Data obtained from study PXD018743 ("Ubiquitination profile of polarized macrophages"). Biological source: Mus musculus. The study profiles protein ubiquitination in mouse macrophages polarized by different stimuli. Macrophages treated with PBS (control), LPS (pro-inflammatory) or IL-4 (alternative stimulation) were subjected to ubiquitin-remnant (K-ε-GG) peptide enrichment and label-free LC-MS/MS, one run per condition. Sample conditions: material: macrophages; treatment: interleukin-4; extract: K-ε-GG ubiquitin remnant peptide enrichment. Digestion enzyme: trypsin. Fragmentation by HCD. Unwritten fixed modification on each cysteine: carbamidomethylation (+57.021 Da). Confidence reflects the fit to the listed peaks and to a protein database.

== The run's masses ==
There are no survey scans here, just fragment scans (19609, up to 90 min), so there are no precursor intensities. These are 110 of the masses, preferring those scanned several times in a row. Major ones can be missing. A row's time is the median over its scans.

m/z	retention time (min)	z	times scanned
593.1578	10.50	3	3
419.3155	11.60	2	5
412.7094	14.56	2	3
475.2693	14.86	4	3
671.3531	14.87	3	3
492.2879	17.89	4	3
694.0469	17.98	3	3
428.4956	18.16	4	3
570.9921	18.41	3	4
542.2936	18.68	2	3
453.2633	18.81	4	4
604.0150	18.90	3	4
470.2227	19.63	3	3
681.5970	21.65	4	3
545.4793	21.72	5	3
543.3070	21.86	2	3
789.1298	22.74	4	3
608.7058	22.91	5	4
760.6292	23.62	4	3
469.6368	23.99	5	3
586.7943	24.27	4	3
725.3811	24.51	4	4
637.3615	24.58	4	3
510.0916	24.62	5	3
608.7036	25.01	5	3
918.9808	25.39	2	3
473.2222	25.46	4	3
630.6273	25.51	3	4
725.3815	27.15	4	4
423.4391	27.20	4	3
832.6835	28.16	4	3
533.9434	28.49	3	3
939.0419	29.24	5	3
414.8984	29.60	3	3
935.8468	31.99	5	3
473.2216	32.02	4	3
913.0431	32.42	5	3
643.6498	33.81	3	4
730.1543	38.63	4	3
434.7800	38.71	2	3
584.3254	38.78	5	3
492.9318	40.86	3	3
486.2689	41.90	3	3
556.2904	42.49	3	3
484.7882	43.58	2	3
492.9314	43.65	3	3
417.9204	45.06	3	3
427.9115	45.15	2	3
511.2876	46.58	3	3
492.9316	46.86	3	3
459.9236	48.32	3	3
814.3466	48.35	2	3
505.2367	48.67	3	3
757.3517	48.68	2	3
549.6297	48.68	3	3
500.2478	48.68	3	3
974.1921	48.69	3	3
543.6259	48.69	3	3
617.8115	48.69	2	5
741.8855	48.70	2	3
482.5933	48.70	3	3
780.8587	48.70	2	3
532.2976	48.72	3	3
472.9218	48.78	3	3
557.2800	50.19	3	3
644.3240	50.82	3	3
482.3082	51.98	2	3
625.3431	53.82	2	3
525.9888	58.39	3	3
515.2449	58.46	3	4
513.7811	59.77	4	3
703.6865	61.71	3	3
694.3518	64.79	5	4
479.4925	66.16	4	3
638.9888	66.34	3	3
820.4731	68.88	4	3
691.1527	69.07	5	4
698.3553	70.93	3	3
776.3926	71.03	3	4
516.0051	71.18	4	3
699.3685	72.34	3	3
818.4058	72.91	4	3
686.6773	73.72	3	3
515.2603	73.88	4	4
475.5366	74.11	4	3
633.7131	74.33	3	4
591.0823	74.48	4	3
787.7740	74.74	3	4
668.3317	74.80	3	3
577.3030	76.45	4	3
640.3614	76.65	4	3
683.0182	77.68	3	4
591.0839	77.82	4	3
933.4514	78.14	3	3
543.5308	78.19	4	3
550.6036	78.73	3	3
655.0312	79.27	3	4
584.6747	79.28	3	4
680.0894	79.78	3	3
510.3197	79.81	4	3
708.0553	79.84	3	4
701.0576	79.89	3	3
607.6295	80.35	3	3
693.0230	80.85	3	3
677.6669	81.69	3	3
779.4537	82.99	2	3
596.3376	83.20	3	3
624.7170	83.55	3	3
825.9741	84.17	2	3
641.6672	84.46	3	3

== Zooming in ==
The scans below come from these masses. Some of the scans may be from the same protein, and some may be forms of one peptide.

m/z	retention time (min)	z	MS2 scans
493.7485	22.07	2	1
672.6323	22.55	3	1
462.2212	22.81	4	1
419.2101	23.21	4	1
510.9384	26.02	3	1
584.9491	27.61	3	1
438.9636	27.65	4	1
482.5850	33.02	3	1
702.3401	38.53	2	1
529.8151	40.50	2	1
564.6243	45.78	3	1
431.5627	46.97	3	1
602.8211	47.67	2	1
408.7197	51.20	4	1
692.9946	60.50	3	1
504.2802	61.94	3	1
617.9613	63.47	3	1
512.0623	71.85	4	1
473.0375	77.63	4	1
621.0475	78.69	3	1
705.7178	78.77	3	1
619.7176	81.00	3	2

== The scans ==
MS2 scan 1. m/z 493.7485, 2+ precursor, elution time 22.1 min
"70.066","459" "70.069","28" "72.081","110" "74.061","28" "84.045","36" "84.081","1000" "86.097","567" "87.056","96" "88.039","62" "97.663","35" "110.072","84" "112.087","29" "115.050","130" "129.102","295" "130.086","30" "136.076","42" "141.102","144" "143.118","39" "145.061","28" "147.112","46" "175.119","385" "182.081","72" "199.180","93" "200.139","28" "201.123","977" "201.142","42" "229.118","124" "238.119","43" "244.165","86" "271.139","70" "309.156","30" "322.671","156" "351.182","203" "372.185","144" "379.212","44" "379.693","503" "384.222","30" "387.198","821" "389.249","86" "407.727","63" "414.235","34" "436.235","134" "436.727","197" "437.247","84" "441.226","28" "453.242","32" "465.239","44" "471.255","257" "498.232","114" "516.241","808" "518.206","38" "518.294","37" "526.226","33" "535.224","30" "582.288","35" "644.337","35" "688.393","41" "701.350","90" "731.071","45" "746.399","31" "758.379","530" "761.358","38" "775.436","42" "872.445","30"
Peak identities: 175.119 y1 +R, 387.198 y3 +PD, 516.241 y4 +E, 758.379 y5 +K[GG], 379.693 y5 2+, 436.235 y6 2+ +L, 229.118 b2 +DL, 471.255 b3 +K[GG], 498.232 y4-H2O, 453.242 b3-H2O, 582.288 b4-H2O, 88.039 a1, 201.123 a2, 372.185 K[GG]E internal, 70.066 P immonium, 84.045 E-H2O immonium, 86.097 L/I immonium, 112.087 R-NH3 immonium
Ranked matches:
- DLK[GG]EPDR	95%
From: Squalene monooxygenase (Sqle, P52019)

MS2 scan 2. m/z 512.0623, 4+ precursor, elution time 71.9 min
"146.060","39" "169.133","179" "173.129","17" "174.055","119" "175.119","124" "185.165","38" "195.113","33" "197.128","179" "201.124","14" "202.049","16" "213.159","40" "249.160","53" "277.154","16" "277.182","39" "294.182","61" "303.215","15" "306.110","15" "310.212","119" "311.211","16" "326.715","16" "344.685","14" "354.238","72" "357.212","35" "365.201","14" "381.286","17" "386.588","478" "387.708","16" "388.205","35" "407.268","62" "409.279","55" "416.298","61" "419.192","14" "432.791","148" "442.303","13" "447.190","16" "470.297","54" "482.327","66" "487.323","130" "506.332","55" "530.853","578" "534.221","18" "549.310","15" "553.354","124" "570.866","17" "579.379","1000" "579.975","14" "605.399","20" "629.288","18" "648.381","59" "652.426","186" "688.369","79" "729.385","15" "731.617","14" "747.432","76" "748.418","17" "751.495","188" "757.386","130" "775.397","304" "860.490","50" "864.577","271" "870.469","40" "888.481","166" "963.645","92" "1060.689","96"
Peak identities: 175.119 y1 +R, 303.215 y2 +K, 416.298 y3 +L, 553.354 y4 +H, 277.182 y4 2+, 652.426 y5 +V, 326.715 y5 2+, 751.495 y6 +V, 864.577 y7 +L, 432.791 y7 2+, 963.645 y8 +V, 482.327 y8 2+, 1060.689 y9 +P, 530.853 y9 2+, 354.238 y9 3+, 579.379 y10 2+ +P, 386.588 y10 3+, 357.212 b3 +KLD, 470.297 b4 +L, 688.369 b5 +W[Dioxidation], 344.685 b5 2+, 775.397 b6 +S, 388.205 b6 2+, 888.481 b7 +L, 570.866 y10-NH3 2+, 757.386 b6-H2O, 870.469 b7-H2O, 442.303 a4, 860.490 a7, 169.133 PV-CO internal, 173.129 SL-CO internal, 185.165 VL-CO internal, 195.113 PP internal, 197.128 PV internal, 201.124 SL internal, 213.159 VL internal, 294.182 PPV internal, 306.110 W[Dioxidation]S internal, 310.212 PVL internal, 407.268 LPPV internal, 409.279 PVLV internal, 419.192 LW[Dioxidation]S internal, 447.190 DLW[Dioxidation] internal, 506.332 PPVLV internal, 534.221 DLW[Dioxidation]S internal, 605.399 PPVLVV internal
Ranked matches:
- KLDLW[Dioxidation]SLPPVLVVHLKR	90%
From: Ubiquitin carboxyl-terminal hydrolase 15 (Usp15, Q8R5H1)

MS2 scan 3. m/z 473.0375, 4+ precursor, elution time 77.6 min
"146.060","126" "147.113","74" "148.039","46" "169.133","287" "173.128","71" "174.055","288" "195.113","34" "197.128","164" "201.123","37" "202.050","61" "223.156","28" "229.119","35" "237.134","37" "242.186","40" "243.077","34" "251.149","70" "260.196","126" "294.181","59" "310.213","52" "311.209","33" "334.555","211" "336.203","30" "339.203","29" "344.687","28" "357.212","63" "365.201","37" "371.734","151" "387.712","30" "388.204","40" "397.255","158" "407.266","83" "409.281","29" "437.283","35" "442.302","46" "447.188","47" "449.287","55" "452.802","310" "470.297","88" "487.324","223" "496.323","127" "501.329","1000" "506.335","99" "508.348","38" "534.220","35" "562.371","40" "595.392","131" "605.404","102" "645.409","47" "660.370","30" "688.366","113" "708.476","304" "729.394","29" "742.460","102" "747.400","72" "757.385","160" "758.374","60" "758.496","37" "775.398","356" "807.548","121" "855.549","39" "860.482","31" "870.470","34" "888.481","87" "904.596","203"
Relative to scan 2, this peptide measures about 156.10 Da lighter. Recurring here: scan 2's b3, b4, b5, b5 2+, b6, b6 2+ and b7. Shifted by that mass: that scan's y2 to 147.113 (y1 here), y3 to 260.196 (y2 here), y4 to 397.255 (y3 here), y5 to 496.323 (y4 here), y6 to 595.392 (y5 here).
Peak identities: 147.113 y1 +K, 260.196 y2 +L, 397.255 y3 +H, 496.323 y4 +V, 595.392 y5 +V, 708.476 y6 +L, 807.548 y7 +V, 904.596 y8 +P, 452.802 y8 2+, 501.329 y9 2+ +P, 334.555 y9 3+, 242.186 b2 +KL, 357.212 b3 +D, 470.297 b4 +L, 688.366 b5 +W[Dioxidation], 344.687 b5 2+, 775.398 b6 +S, 388.204 b6 2+, 888.481 b7 +L, 339.203 b3-H2O, 757.385 b6-H2O, 758.374 b6-NH3, 870.470 b7-H2O, 442.302 a4, 660.370 a5, 747.400 a6, 860.482 a7, 169.133 PV-CO internal, 173.128 SL-CO internal, 195.113 PP internal, 197.128 PV internal, 201.123 SL internal, 223.156 HL-CO internal, 229.119 LD internal, 237.134 VH internal, 251.149 HL internal, 294.181 PPV internal, 310.213 PVL internal, 336.203 VVH internal, 407.266 LPPV internal, 409.281 PVLV internal, 447.188 DLW[Dioxidation] internal, 449.287 LVVH internal, 506.335 PPVLV internal, 508.348 PVLVV internal, 534.220 DLW[Dioxidation]S internal, 605.404 PPVLVV internal, 645.409 PVLVVH internal
Ranked matches:
- KLDLW[Dioxidation]SLPPVLVVHLK	90%
From: Ubiquitin carboxyl-terminal hydrolase 15 (Usp15, Q8R5H1)

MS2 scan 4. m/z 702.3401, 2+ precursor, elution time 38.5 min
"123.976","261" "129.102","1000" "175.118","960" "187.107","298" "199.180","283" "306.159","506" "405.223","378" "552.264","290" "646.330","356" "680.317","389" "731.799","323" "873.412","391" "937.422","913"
Peak identities: 175.118 y1 +R, 306.159 y2 +M, 405.223 y3 +V, 552.264 y4 +M[Oxidation], 680.317 y5 +Q, 937.422 y7 +EQ
Ranked matches:
- [Gln->pyro-Glu]-QLK[GG]EQQM[Oxidation]VMR	90%
- [Gln->pyro-Glu]-QLK[GG]EQQMVM[Oxidation]R	5%
From: Protein transport protein Sec61 subunit alpha isoform 1 (Sec61a1, P61620) (or a close relative)

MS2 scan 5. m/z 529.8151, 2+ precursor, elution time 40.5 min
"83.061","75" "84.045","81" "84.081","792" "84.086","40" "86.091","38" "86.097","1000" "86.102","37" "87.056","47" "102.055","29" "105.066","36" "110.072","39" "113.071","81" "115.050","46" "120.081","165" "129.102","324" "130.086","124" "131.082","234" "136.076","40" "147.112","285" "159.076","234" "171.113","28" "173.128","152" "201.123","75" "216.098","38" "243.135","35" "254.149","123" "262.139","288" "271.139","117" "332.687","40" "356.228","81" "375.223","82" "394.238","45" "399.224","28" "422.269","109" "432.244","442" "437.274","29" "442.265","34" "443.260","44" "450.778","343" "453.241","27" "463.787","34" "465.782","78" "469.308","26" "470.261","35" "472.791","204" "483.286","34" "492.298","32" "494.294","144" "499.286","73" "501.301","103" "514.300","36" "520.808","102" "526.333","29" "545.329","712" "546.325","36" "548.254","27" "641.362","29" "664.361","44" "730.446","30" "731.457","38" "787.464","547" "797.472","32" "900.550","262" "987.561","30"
Peak identities: 147.112 y1 +K, 262.139 y2 +D, 375.223 y3 +L, 432.244 y4 +G, 545.329 y5 +L, 787.464 y6 +K[GG], 394.238 y6 2+, 900.550 y7 +L, 450.778 y7 2+, 494.294 y8 2+ +S, 159.076 b2 +AS, 514.300 b4 +LK[GG], 129.102 y1-H2O, 130.086 y1-NH3, 442.265 y7-NH3 2+, 254.149 b3-H2O, 131.082 a2, 520.808 p-H2O 2+, 171.113 LG internal, 173.128 SL-CO internal, 201.123 SL internal, 356.228 LK[GG] internal, 399.224 LGLD internal, 443.260 SLK[GG] internal, 526.333 LK[GG]LG internal, 84.081 K-NH3 immonium, 86.097 L/I immonium
Ranked matches:
- ASLK[GG]LGLDK	99%
From: Chromodomain-helicase-DNA-binding protein 8 (Chd8, Q09XV5) (or a close relative)

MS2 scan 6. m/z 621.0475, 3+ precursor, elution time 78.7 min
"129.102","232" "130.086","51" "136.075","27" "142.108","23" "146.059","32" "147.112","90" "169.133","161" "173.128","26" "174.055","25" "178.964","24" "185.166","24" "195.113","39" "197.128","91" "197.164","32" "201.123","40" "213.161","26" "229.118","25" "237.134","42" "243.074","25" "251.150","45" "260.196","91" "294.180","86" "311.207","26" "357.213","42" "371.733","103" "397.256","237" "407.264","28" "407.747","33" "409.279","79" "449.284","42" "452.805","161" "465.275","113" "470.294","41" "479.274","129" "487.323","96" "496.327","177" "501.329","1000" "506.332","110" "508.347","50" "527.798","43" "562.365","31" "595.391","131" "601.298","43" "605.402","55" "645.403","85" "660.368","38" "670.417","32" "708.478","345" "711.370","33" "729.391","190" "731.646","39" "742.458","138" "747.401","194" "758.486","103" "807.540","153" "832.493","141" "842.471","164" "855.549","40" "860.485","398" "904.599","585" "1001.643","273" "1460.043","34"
Relative to scan 3, the neutral mass is about 28.00 Da lighter. The peaks in common include scan 3's y3, y4, y5, y6, y7, y8, y8 2+ and y9 2+. Moved by the same mass: scan 3's b5 to 660.368, b6 to 747.401, b7 to 860.485.
Peak identities: 147.112 y1 +K, 260.196 y2 +L, 397.256 y3 +H, 496.327 y4 +V, 595.391 y5 +V, 708.478 y6 +L, 807.540 y7 +V, 904.599 y8 +P, 452.805 y8 2+, 1001.643 y9 +P, 501.329 y9 2+, 357.213 b3 +KLD, 470.294 b4 +L, 660.368 b5 +W[Trp->Kynurenin], 747.401 b6 +S, 860.485 b7 +L, 479.274 b8 2+ +P, 527.798 b9 2+ +P, 129.102 y1-H2O, 130.086 y1-NH3, 729.391 b6-H2O, 842.471 b7-H2O, 832.493 a7, 169.133 PV-CO internal, 173.128 SL-CO internal, 185.166 VL-CO internal, 195.113 PP internal, 197.128 PV internal, 201.123 SL internal, 213.161 VL internal, 229.118 LD internal, 237.134 VH internal, 251.150 HL internal, 294.180 PPV internal, 407.264 LPPV internal, 409.279 PVLV internal, 449.284 LVVH internal, 506.332 PPVLV internal, 508.347 PVLVV internal, 605.402 PPVLVV internal, 645.403 PVLVVH internal
Ranked matches:
- KLDLW[Trp->Kynurenin]SLPPVLVVHLK	90%
From: Ubiquitin carboxyl-terminal hydrolase 15 (Usp15, Q8R5H1)

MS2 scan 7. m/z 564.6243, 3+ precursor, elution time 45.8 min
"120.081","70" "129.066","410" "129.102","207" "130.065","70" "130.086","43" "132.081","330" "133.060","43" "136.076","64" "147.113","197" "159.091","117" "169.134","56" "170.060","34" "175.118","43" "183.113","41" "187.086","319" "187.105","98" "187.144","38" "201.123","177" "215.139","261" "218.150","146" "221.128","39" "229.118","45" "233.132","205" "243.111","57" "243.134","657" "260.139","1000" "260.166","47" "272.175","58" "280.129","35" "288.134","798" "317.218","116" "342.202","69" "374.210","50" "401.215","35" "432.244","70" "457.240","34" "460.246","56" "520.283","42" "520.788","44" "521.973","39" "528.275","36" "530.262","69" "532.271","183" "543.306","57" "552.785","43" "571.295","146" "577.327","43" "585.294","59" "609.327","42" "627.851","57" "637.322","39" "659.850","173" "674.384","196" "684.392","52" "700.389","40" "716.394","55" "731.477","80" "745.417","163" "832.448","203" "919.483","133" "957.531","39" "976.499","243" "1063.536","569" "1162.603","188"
Peak identities: 147.113 y1 +K, 218.150 y2 +A, 317.218 y3 +V, 432.244 y4 +D, 674.384 y5 +K[GG], 745.417 y6 +A, 832.448 y7 +S, 919.483 y8 +S, 460.246 y8 2+, 976.499 y9 +G, 1063.536 y10 +S, 532.271 y10 2+, 1162.603 y11 +V, 288.134 b2 +TW, 401.215 b3 +I, 530.262 b4 +E, 129.102 y1-H2O, 130.086 y1-NH3, 201.123 y2-NH3, 637.322 y12-H2O 2+, 260.139 a2, 187.105 VS internal, 215.139 IE-CO internal, 229.118 EV internal, 243.134 IE internal, 342.202 IEV internal, 457.240 K[GG]DV internal, 528.275 AK[GG]DV internal, 159.091 W immonium
Ranked matches:
- TWIEVSGSSAK[GG]DVAK	99%
From: Protein transport protein Sec61 subunit alpha isoform 1 (Sec61a1, P61620) (or a close relative)

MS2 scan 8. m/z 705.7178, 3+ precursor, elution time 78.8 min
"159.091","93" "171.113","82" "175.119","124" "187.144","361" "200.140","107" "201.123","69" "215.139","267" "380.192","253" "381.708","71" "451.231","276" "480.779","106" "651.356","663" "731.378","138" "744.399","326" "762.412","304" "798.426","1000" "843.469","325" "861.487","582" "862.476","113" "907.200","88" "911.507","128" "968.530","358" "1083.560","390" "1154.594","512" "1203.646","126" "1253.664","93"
Peak identities: 175.119 y1 +R, 651.356 y4 +SK[GG]F, 798.426 y5 +F, 911.507 y6 +L, 968.530 y7 +G, 1083.560 y8 +D, 1154.594 y9 +A, 1253.664 y10 +V, 380.192 b3 +ELH, 451.231 b4 +A, 762.412 b7 +PLT, 381.708 b7 2+, 861.487 b8 +V, 480.779 b9 2+ +V, 1203.646 b12 +ADG, 744.399 b7-H2O, 843.469 b8-H2O, 215.139 a2, 171.113 VA internal, 201.123 TV internal
Ranked matches:
- ELHAPLTVVADGLFSK[GG]FR picked at isotope +1	99%
From: Squalene monooxygenase (Sqle, P52019)

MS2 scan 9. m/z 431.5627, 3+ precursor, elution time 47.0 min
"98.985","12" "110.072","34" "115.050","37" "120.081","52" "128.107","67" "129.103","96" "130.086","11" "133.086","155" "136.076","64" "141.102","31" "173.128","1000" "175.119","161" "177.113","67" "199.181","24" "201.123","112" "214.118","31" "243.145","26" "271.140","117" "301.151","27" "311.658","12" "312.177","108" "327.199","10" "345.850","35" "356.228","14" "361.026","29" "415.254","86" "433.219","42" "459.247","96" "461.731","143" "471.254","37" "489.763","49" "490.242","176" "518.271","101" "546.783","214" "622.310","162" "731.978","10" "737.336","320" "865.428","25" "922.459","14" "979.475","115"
Peak identities: 175.119 y1 +R, 312.177 y2 +H, 459.247 y3 +F, 622.310 y4 +Y, 311.658 y4 2+, 737.336 y5 +D, 979.475 y6 +K[GG], 490.242 y6 2+, 546.783 y7 2+ +I, 201.123 b2 +SI, 173.128 a2, 356.228 IK[GG] internal, 471.254 IK[GG]D internal, 110.072 H immonium, 120.081 F immonium, 136.076 Y immonium
Ranked matches:
- SIIK[GG]DYFHR	99%
From: Glycine amidinotransferase, mitochondrial (Gatm, Q9D964)

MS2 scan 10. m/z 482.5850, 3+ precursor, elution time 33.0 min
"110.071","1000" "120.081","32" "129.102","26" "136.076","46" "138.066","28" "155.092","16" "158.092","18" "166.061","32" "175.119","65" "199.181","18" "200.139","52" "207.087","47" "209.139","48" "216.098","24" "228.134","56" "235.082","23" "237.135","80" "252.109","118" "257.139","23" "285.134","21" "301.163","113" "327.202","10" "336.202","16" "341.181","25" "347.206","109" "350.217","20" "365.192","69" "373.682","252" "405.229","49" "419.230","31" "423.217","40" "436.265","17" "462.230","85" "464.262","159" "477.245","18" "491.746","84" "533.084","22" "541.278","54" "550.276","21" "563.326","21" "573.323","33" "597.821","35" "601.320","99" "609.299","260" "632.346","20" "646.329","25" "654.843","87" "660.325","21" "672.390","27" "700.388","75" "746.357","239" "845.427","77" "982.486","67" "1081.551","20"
Peak identities: 175.119 y1 +R, 347.206 y3 +AT, 462.230 y4 +D, 609.299 y5 +F, 746.357 y6 +H, 373.682 y6 2+, 845.427 y7 +V, 423.217 y7 2+, 982.486 y8 +H, 491.746 y8 2+, 1081.551 y9 +V, 541.278 y9 2+, 597.821 y10 2+ +I, 654.843 y11 2+ +N, 252.109 b2 +HN, 365.192 b3 +I, 464.262 b4 +V, 601.320 b5 +H, 301.163 b5 2+, 700.388 b6 +V, 419.230 b7 2+ +H, 550.276 b9 2+ +FD, 158.092 y1-NH3, 646.329 y11-NH3 2+, 235.082 b2-NH3, 436.265 a4, 573.323 a5, 672.390 a6, 200.139 NI-CO internal, 209.139 VH-CO internal, 228.134 NI internal, 237.135 VH internal, 257.139 HF-CO internal, 285.134 HF internal, 327.202 NIV internal, 336.202 VHV internal, 350.217 IVH internal, 110.071 H immonium, 120.081 F immonium
Ranked matches:
- HNIVHVHFDATR	99%
From: WD repeat and FYVE domain-containing protein 2 (Wdfy2, Q8BUB4)

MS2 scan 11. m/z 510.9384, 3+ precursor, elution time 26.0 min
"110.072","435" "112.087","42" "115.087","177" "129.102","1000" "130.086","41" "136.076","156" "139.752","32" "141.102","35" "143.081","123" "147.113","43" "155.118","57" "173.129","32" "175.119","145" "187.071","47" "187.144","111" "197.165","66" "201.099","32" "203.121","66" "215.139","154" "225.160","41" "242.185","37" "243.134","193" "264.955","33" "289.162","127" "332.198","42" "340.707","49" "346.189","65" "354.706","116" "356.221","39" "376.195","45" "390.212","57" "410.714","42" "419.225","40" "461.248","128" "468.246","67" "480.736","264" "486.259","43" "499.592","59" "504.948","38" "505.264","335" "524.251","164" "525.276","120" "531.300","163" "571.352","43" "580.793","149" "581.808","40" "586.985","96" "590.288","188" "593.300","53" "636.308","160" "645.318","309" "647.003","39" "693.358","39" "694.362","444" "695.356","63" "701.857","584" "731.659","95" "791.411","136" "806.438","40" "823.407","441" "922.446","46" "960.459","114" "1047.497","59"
Peak identities: 175.119 y1 +R, 289.162 y2 +N, 531.300 y3 +K[GG], 694.362 y4 +Y, 823.407 y5 +E, 960.459 y6 +H, 480.736 y6 2+, 1047.497 y7 +S, 524.251 y7 2+, 580.793 y8 2+ +L, 645.318 y9 2+ +E, 701.857 y10 2+ +L, 242.185 b2 +KL, 571.352 b5 +ELS, 354.706 b6 2+ +H, 419.225 b7 2+ +E, 636.308 y9-H2O 2+, 225.160 b2-NH3, 346.189 b6-NH3 2+, 410.714 b7-NH3 2+, 505.264 p-NH3 3+, 215.139 LE-CO internal, 243.134 LE internal, 356.221 LEL internal, 110.072 H immonium, 112.087 R-NH3 immonium, 136.076 Y immonium
Ranked matches:
- KLELSHEYK[GG]NR	99%
From: Chromodomain-helicase-DNA-binding protein 8 (Chd8, Q09XV5)

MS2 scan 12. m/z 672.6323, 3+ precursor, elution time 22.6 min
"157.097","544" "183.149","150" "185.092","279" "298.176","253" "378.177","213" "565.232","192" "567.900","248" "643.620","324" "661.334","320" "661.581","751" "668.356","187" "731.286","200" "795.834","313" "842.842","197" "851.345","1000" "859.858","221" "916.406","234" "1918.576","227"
Peak identities: 378.177 y3 +CAK, 795.834 y12 2+, 859.858 y13 2+ +Q, 916.406 y14 2+ +I, 643.620 y15 3+ +P, 185.092 b2 +SP, 298.176 b3 +I, 851.345 y13-NH3 2+, 157.097 a2
Ranked matches:
- SPIQK[GG]NEGCNHMQCAK	85%
From: Ankyrin repeat and IBR domain-containing protein 1 (Ankib1, Q6ZPS6)

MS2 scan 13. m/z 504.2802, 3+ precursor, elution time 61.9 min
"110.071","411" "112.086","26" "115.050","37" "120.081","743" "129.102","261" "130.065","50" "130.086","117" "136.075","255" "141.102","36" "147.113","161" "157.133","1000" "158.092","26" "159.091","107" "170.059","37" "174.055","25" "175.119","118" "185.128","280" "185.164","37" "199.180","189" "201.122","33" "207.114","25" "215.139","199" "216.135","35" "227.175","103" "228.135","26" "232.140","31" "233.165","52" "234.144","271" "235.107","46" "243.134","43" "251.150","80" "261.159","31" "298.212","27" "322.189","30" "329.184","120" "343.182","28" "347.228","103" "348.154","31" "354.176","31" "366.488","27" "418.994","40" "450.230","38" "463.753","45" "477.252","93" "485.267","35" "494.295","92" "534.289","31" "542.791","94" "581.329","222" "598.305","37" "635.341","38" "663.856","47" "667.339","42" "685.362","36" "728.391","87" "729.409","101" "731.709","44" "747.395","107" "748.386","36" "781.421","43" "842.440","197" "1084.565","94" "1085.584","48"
Peak identities: 147.113 y1 +K, 234.144 y2 +S, 347.228 y3 +L, 494.295 y4 +F, 581.329 y5 +S, 728.391 y6 +F, 842.440 y7 +N, 1084.565 y8 +K[GG], 542.791 y8 2+, 663.856 y10 2+ +LE, 185.128 b2 +AI, 298.212 b3 +L, 129.102 y1-H2O, 130.086 y1-NH3, 216.135 y2-H2O, 598.305 y9-H2O 2+, 157.133 a2, 199.180 IL-CO internal, 201.122 LS internal, 207.114 FS-CO internal, 215.139 LE-CO internal, 227.175 IL internal, 233.165 FL-CO internal, 235.107 FS internal, 243.134 LE internal, 261.159 FL internal, 485.267 LEK[GG] internal, 120.081 F immonium
Ranked matches:
- AILEK[GG]NFSFLSK	99%
From: Chromodomain-helicase-DNA-binding protein 8 (Chd8, Q09XV5) (or a close relative)

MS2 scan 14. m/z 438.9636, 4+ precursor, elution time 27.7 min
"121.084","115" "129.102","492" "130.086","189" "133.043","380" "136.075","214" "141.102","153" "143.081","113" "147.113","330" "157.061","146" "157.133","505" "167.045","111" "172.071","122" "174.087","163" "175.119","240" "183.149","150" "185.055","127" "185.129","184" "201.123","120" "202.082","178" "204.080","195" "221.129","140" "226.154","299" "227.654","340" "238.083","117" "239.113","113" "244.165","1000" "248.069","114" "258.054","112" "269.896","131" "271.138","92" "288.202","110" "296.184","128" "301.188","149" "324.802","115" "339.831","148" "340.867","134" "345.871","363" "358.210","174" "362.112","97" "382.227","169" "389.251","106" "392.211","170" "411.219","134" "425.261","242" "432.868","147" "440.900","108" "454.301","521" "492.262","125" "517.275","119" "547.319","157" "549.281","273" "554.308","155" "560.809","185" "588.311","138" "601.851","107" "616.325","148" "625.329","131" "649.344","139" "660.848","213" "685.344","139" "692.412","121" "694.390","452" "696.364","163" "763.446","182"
Peak identities: 147.113 y1 +K, 244.165 y2 +P, 454.301 y4 +PL, 227.654 y4 2+, 296.184 y5 2+ +H, 692.412 y6 +T, 763.446 y7 +A, 382.227 y7 2+, 560.809 y9 2+ +DK[GG], 625.329 y10 2+ +E, 660.848 y11 2+ +A, 440.900 y11 3+, 696.364 y12 2+ +A, 202.082 b2 +NS, 362.112 b3 +C, 129.102 y1-H2O, 130.086 y1-NH3, 226.154 y2-H2O, 616.325 y10-H2O 2+, 185.055 b2-NH3, 174.087 a2, 133.043 C(cam) immonium
Ranked matches:
- NSCAAEDK[GG]ATHPLPK	99%
From: Glycine amidinotransferase, mitochondrial (Gatm, Q9D964)

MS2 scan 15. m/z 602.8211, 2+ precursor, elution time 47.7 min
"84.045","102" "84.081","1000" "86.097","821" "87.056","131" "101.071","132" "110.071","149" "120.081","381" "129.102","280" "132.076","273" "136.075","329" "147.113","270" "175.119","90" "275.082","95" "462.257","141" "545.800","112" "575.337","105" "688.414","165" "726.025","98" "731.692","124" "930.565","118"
Peak identities: 147.113 y1 +K, 462.257 y4 +DSL, 575.337 y5 +L, 688.414 y6 +L, 930.565 y7 +K[GG], 545.800 y8 2+ +C, 275.082 b2 +NC, 129.102 y1-H2O, 87.056 a1, 84.081 K-NH3 immonium, 86.097 L/I immonium
Ranked matches:
- NCK[GG]LLDSLK	99%
From: Chromodomain-helicase-DNA-binding protein 8 (Chd8, Q09XV5)

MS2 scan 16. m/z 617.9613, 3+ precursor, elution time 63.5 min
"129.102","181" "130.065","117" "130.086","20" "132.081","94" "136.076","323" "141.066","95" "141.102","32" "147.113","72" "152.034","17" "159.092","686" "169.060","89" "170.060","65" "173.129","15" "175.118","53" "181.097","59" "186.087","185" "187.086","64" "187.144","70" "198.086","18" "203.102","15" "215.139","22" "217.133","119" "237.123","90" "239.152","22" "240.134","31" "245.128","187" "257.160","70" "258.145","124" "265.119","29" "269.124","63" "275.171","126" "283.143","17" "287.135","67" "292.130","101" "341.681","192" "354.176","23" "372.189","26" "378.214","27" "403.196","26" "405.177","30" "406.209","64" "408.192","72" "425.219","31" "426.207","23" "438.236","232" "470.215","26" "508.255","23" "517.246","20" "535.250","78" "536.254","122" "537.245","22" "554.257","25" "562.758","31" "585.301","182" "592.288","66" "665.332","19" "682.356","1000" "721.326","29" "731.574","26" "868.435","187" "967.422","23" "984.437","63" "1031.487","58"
Peak identities: 147.113 y1 +K, 275.171 y2 +Q, 438.236 y3 +Y, 585.301 y4 +F, 682.356 y5 +P, 341.681 y5 2+, 868.435 y6 +W, 186.087 b2 +AN, 287.135 b3 +T, 984.437 b7, 129.102 y1-H2O, 130.086 y1-NH3, 257.160 y2-H2O, 258.145 y2-NH3, 665.332 y5-NH3, 426.207 y6-NH3 2+, 169.060 b2-NH3, 269.124 b3-H2O, 967.422 b7-NH3, 217.133 PF-CO internal, 237.123 TY-CO internal, 245.128 PF internal, 265.119 TY internal, 292.130 YQ internal, 354.176 EK[GG]-H2O internal, 372.189 EK[GG] internal, 378.214 K[GG]Y-CO internal, 406.209 K[GG]Y internal, 408.192 PFY internal, 535.250 YEK[GG] internal, 536.254 PFYQ internal, 592.288 K[GG]YW internal, 721.326 EK[GG]YW internal, 136.076 Y immonium, 159.092 W immonium
Ranked matches:
- ANTYEK[GG]YWPFYQK	99%
From: Glycine amidinotransferase, mitochondrial (Gatm, Q9D964)

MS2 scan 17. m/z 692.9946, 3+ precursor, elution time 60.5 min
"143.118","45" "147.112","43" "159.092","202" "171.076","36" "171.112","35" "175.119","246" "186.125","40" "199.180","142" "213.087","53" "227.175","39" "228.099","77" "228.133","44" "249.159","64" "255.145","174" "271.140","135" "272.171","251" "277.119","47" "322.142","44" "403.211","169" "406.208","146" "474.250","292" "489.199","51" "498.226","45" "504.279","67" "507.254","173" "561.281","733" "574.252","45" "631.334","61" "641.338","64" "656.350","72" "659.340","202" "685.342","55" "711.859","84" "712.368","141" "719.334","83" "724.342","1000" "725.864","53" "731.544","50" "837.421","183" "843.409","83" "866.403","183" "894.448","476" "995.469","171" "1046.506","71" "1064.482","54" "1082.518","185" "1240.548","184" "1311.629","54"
Peak identities: 175.119 y1 +R, 272.171 y2 +P, 403.211 y3 +M, 474.250 y4 +A, 561.281 y5 +S, 724.342 y6 +Y, 837.421 y7 +L, 894.448 y8 +G, 1082.518 y10 +ST, 406.208 b2 +YK[GG], 507.254 b3 +T, 719.334 b5 +PD, 866.403 b6 +F, 498.226 b7 2+ +E, 1240.548 b10 +STG, 255.145 y2-NH3, 143.118 GL-CO internal, 171.112 GL internal, 213.087 PD internal, 277.119 FE internal, 489.199 PDFE internal
Ranked matches:
- YK[GG]TPDFESTGLYSAMPR	99%
From: Glycine amidinotransferase, mitochondrial (Gatm, Q9D964)

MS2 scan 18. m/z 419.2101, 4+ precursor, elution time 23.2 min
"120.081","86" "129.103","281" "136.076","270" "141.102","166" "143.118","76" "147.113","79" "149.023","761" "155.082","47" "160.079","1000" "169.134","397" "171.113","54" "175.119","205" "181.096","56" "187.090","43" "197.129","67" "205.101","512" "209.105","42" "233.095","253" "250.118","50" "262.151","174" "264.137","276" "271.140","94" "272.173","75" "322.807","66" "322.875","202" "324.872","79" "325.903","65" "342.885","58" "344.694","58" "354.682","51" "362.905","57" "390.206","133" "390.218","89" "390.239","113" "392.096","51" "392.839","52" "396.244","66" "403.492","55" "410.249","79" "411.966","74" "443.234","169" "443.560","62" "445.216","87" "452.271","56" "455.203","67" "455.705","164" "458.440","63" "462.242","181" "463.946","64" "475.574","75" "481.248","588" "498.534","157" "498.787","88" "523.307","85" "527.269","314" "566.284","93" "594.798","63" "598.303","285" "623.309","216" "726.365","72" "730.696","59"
Peak identities: 175.119 y1 +R, 262.151 y2 +S, 390.206 y3 +Q, 527.269 y4 +H, 264.137 y4 2+, 598.303 y5 +A, 726.365 y6 +Q, 445.216 y7 2+ +Y, 623.309 y9 2+ +K[GG]N, 481.248 y11 3+ +PV, 233.095 b2 +MT, 354.682 y6-H2O 2+, 205.101 a2, 136.076 Y immonium
Ranked matches:
- MTPVK[GG]NYQAHQSR	99%
From: WD repeat and FYVE domain-containing protein 2 (Wdfy2, Q8BUB4)

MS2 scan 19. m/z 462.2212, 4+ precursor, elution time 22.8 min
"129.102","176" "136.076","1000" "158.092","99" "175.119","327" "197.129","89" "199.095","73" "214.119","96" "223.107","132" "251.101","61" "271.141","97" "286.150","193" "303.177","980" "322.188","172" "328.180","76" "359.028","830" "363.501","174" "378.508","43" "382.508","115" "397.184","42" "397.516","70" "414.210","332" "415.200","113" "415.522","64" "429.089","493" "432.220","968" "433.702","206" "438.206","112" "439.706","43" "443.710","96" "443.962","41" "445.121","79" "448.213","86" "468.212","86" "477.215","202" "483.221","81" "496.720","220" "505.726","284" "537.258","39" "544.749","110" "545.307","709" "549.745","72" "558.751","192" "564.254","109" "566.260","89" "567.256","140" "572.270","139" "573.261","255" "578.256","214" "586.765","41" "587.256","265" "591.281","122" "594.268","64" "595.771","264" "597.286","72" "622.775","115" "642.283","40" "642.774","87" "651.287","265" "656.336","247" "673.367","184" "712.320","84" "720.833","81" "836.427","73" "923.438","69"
Peak identities: 175.119 y1 +R, 303.177 y2 +Q, 432.220 y3 +E, 545.307 y4 +L, 673.367 y5 +Q, 836.427 y6 +Y, 720.833 y11 2+, 505.726 b7 2+, 587.256 b8 2+ +Y, 651.287 b9 2+ +Q, 158.092 y1-NH3, 286.150 y2-NH3, 414.210 y3-H2O, 656.336 y5-NH3, 328.180 y5-H2O 2+, 586.765 y9-NH3 2+, 712.320 y11-NH3 2+, 496.720 b7-H2O 2+, 578.256 b8-H2O 2+, 642.283 b9-H2O 2+, 642.774 b9-NH3 2+, 923.438 p 2+, 223.107 SY-CO internal, 251.101 SY internal, 136.076 Y immonium
Ranked matches:
- YK[GG]NHEHSYQLEQR	99%
From: Ankyrin repeat and IBR domain-containing protein 1 (Ankib1, Q6ZPS6)

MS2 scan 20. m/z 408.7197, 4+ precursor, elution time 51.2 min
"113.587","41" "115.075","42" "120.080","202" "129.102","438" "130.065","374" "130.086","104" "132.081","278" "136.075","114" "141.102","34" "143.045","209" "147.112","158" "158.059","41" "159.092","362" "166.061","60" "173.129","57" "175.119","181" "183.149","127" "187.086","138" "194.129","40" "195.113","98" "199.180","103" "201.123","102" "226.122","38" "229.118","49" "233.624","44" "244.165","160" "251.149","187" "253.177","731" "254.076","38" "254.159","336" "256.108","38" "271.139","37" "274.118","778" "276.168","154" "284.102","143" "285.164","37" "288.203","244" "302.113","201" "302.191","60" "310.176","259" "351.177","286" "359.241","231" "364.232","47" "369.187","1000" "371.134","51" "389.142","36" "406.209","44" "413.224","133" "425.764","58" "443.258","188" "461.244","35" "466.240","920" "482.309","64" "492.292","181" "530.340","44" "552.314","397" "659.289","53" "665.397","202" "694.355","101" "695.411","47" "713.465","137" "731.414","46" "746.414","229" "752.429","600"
Peak identities: 147.112 y1 +K, 310.176 y2 +Y, 552.314 y3 +K[GG], 665.397 y4 +L, 752.429 y5 +S, 254.159 b2 +RP, 369.187 b3 +D, 466.240 b4 +P, 233.624 b4 2+, 694.355 b6 +ID, 129.102 y1-H2O, 130.086 y1-NH3, 461.244 y6-NH3 2+, 351.177 b3-H2O, 173.129 SL-CO internal, 201.123 SL internal, 229.118 ID internal, 256.108 WS-H2O internal, 274.118 WS internal, 302.113 DW internal, 406.209 K[GG]Y internal, 443.258 SLK[GG] internal, 136.075 Y immonium, 159.092 W immonium
Ranked matches:
- RPDPIDWSLK[GG]YK	99%
From: Glycine amidinotransferase, mitochondrial (Gatm, Q9D964)

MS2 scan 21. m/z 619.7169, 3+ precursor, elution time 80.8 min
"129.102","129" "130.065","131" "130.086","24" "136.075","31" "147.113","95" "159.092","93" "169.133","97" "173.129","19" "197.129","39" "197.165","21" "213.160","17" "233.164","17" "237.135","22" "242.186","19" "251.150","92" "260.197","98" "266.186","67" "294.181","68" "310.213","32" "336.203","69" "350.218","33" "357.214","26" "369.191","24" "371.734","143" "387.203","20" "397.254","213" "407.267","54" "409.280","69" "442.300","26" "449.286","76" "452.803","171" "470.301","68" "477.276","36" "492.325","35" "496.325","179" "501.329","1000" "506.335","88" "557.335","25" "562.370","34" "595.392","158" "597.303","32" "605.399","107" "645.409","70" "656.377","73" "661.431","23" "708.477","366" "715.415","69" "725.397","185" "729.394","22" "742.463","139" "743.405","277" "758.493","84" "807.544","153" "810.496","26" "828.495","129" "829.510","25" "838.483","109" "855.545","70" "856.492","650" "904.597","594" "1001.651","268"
Compared with scan 6, the neutral mass is about 3.99 Da lighter. The peaks in common include that scan's y4, y5, y6, y7, y8, y8 2+, y9 and y9 2+. Moved by the same mass, divided by the ion's charge: that scan's b5 to 656.377, b6 to 743.405, b7 to 856.492, b8 2+ to 477.276.
Peak identities: 147.113 y1 +K, 260.197 y2 +L, 397.254 y3 +H, 496.325 y4 +V, 595.392 y5 +V, 708.477 y6 +L, 807.544 y7 +V, 904.597 y8 +P, 452.803 y8 2+, 1001.651 y9 +P, 501.329 y9 2+, 242.186 b2 +KL, 357.214 b3 +D, 470.301 b4 +L, 656.377 b5 +W, 743.405 b6 +S, 856.492 b7 +L, 477.276 b8 2+ +P, 129.102 y1-H2O, 130.086 y1-NH3, 725.397 b6-H2O, 838.483 b7-H2O, 442.300 a4, 715.415 a6, 828.495 a7, 169.133 PV-CO internal, 197.129 PV internal, 213.160 VL internal, 237.135 VH internal, 251.150 HL internal, 294.181 PPV internal, 310.213 PVL internal, 336.203 VVH internal, 350.218 VHL internal, 369.191 LWS-H2O internal, 387.203 LWS internal, 407.267 LPPV internal, 409.280 PVLV internal, 449.286 LVVH internal, 506.335 PPVLV internal, 605.399 PPVLVV internal, 645.409 PVLVVH internal, 159.092 W immonium
Ranked matches:
- KLDLWSLPPVLVVHLK	99%
From: Ubiquitin carboxyl-terminal hydrolase 15 (Usp15, Q8R5H1)

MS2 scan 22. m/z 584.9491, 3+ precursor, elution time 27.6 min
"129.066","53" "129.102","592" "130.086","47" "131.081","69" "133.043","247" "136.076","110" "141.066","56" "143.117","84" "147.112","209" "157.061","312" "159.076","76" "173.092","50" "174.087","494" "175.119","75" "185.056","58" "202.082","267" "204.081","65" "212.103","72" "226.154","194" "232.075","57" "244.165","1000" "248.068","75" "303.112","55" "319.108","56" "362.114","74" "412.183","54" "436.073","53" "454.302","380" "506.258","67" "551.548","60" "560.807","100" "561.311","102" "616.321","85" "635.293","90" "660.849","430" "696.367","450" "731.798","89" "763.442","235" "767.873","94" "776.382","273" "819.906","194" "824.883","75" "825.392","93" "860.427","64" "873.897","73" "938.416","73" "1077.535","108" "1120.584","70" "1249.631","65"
Same neutral mass as scan 14, at another charge and at about the same time. Recurring here: that scan's b3, y1, y2, y4, y7, y9 2+, y11 2+ and y12 2+.
Peak identities: 147.112 y1 +K, 244.165 y2 +P, 454.302 y4 +PL, 763.442 y7 +ATH, 560.807 y9 2+ +DK[GG], 660.849 y11 2+ +AE, 696.367 y12 2+ +A, 776.382 y13 2+ +C, 819.906 y14 2+ +S, 202.082 b2 +NS, 362.114 b3 +C, 129.102 y1-H2O, 130.086 y1-NH3, 226.154 y2-H2O, 616.321 y10-H2O 2+, 767.873 y13-NH3 2+, 185.056 b2-NH3, 174.087 a2, 173.092 AT internal, 204.081 CA-CO internal, 232.075 CA internal, 248.068 SC internal, 303.112 CAA internal, 319.108 SCA internal, 133.043 C(cam) immonium, 561.311 y9 2+ M+1
Ranked matches:
- NSCAAEDK[GG]ATHPLPK	99%
From: Glycine amidinotransferase, mitochondrial (Gatm, Q9D964)

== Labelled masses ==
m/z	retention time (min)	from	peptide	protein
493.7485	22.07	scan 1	DLK[GG]EPDR	Sqle
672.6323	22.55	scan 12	SPIQK[GG]NEGCNHMQCAK	Ankib1
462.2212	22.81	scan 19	YK[GG]NHEHSYQLEQR	Ankib1
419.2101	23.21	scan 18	MTPVK[GG]NYQAHQSR	Wdfy2
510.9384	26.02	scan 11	KLELSHEYK[GG]NR	Chd8
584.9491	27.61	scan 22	NSCAAEDK[GG]ATHPLPK	Gatm
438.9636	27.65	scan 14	NSCAAEDK[GG]ATHPLPK	Gatm
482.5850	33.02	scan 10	HNIVHVHFDATR	Wdfy2
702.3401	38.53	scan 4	[Gln->pyro-Glu]-QLK[GG]EQQM[Oxidation]VMR (site uncertain)	Sec61a1 (or a close relative)
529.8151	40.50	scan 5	ASLK[GG]LGLDK	Chd8 (or a close relative)
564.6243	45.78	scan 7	TWIEVSGSSAK[GG]DVAK	Sec61a1 (or a close relative)
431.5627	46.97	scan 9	SIIK[GG]DYFHR	Gatm
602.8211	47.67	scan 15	NCK[GG]LLDSLK	Chd8
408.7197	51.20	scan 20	RPDPIDWSLK[GG]YK	Gatm
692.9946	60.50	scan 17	YK[GG]TPDFESTGLYSAMPR	Gatm
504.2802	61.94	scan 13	AILEK[GG]NFSFLSK	Chd8 (or a close relative)
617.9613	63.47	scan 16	ANTYEK[GG]YWPFYQK	Gatm
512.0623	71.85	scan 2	KLDLW[Dioxidation]SLPPVLVVHLKR	Usp15
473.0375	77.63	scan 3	KLDLW[Dioxidation]SLPPVLVVHLK	Usp15
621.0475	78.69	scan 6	KLDLW[Trp->Kynurenin]SLPPVLVVHLK	Usp15
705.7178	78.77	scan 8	ELHAPLTVVADGLFSK[GG]FR picked at isotope +1	Sqle
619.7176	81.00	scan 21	KLDLWSLPPVLVVHLK	Usp15

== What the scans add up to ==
- Scans 1 and 8: 2 peptides of Squalene monooxygenase (Sqle, P52019). These scans cover residues 153-159 and 273-290 of its 572 residues.
- Scans 2, 3, 6 and 21: 2 peptides of Ubiquitin carboxyl-terminal hydrolase 15 (Usp15, Q8R5H1). These scans cover residues 821-837 of its 981 residues.
- Scans 4 and 7: 2 peptides of Protein transport protein Sec61 subunit alpha isoform 1 (Sec61a1, P61620). These scans cover residues 378-402 of its 476 residues. Each could also come from a close relative.
- Scans 5, 11, 13 and 15: 4 peptides of Chromodomain-helicase-DNA-binding protein 8 (Chd8, Q09XV5). These scans cover residues 800-810, 959-967, 1065-1076 and 1273-1281 of its 2582 residues. 2 of the peptides could also come from a close relative.
- Scans 9, 14, 16, 17, 20 and 22: 5 peptides of Glycine amidinotransferase, mitochondrial (Gatm, Q9D964). These scans cover residues 48-62, 97-109, 143-169 and 198-206 of its 423 residues.
- Scans 10 and 18: 2 peptides of WD repeat and FYVE domain-containing protein 2 (Wdfy2, Q8BUB4). These scans cover residues 104-116 and 367-378 of its 400 residues.
- Scans 12 and 19: 2 peptides of Ankyrin repeat and IBR domain-containing protein 1 (Ankib1, Q6ZPS6). These scans cover residues 525-540 and 606-618 of its 1085 residues.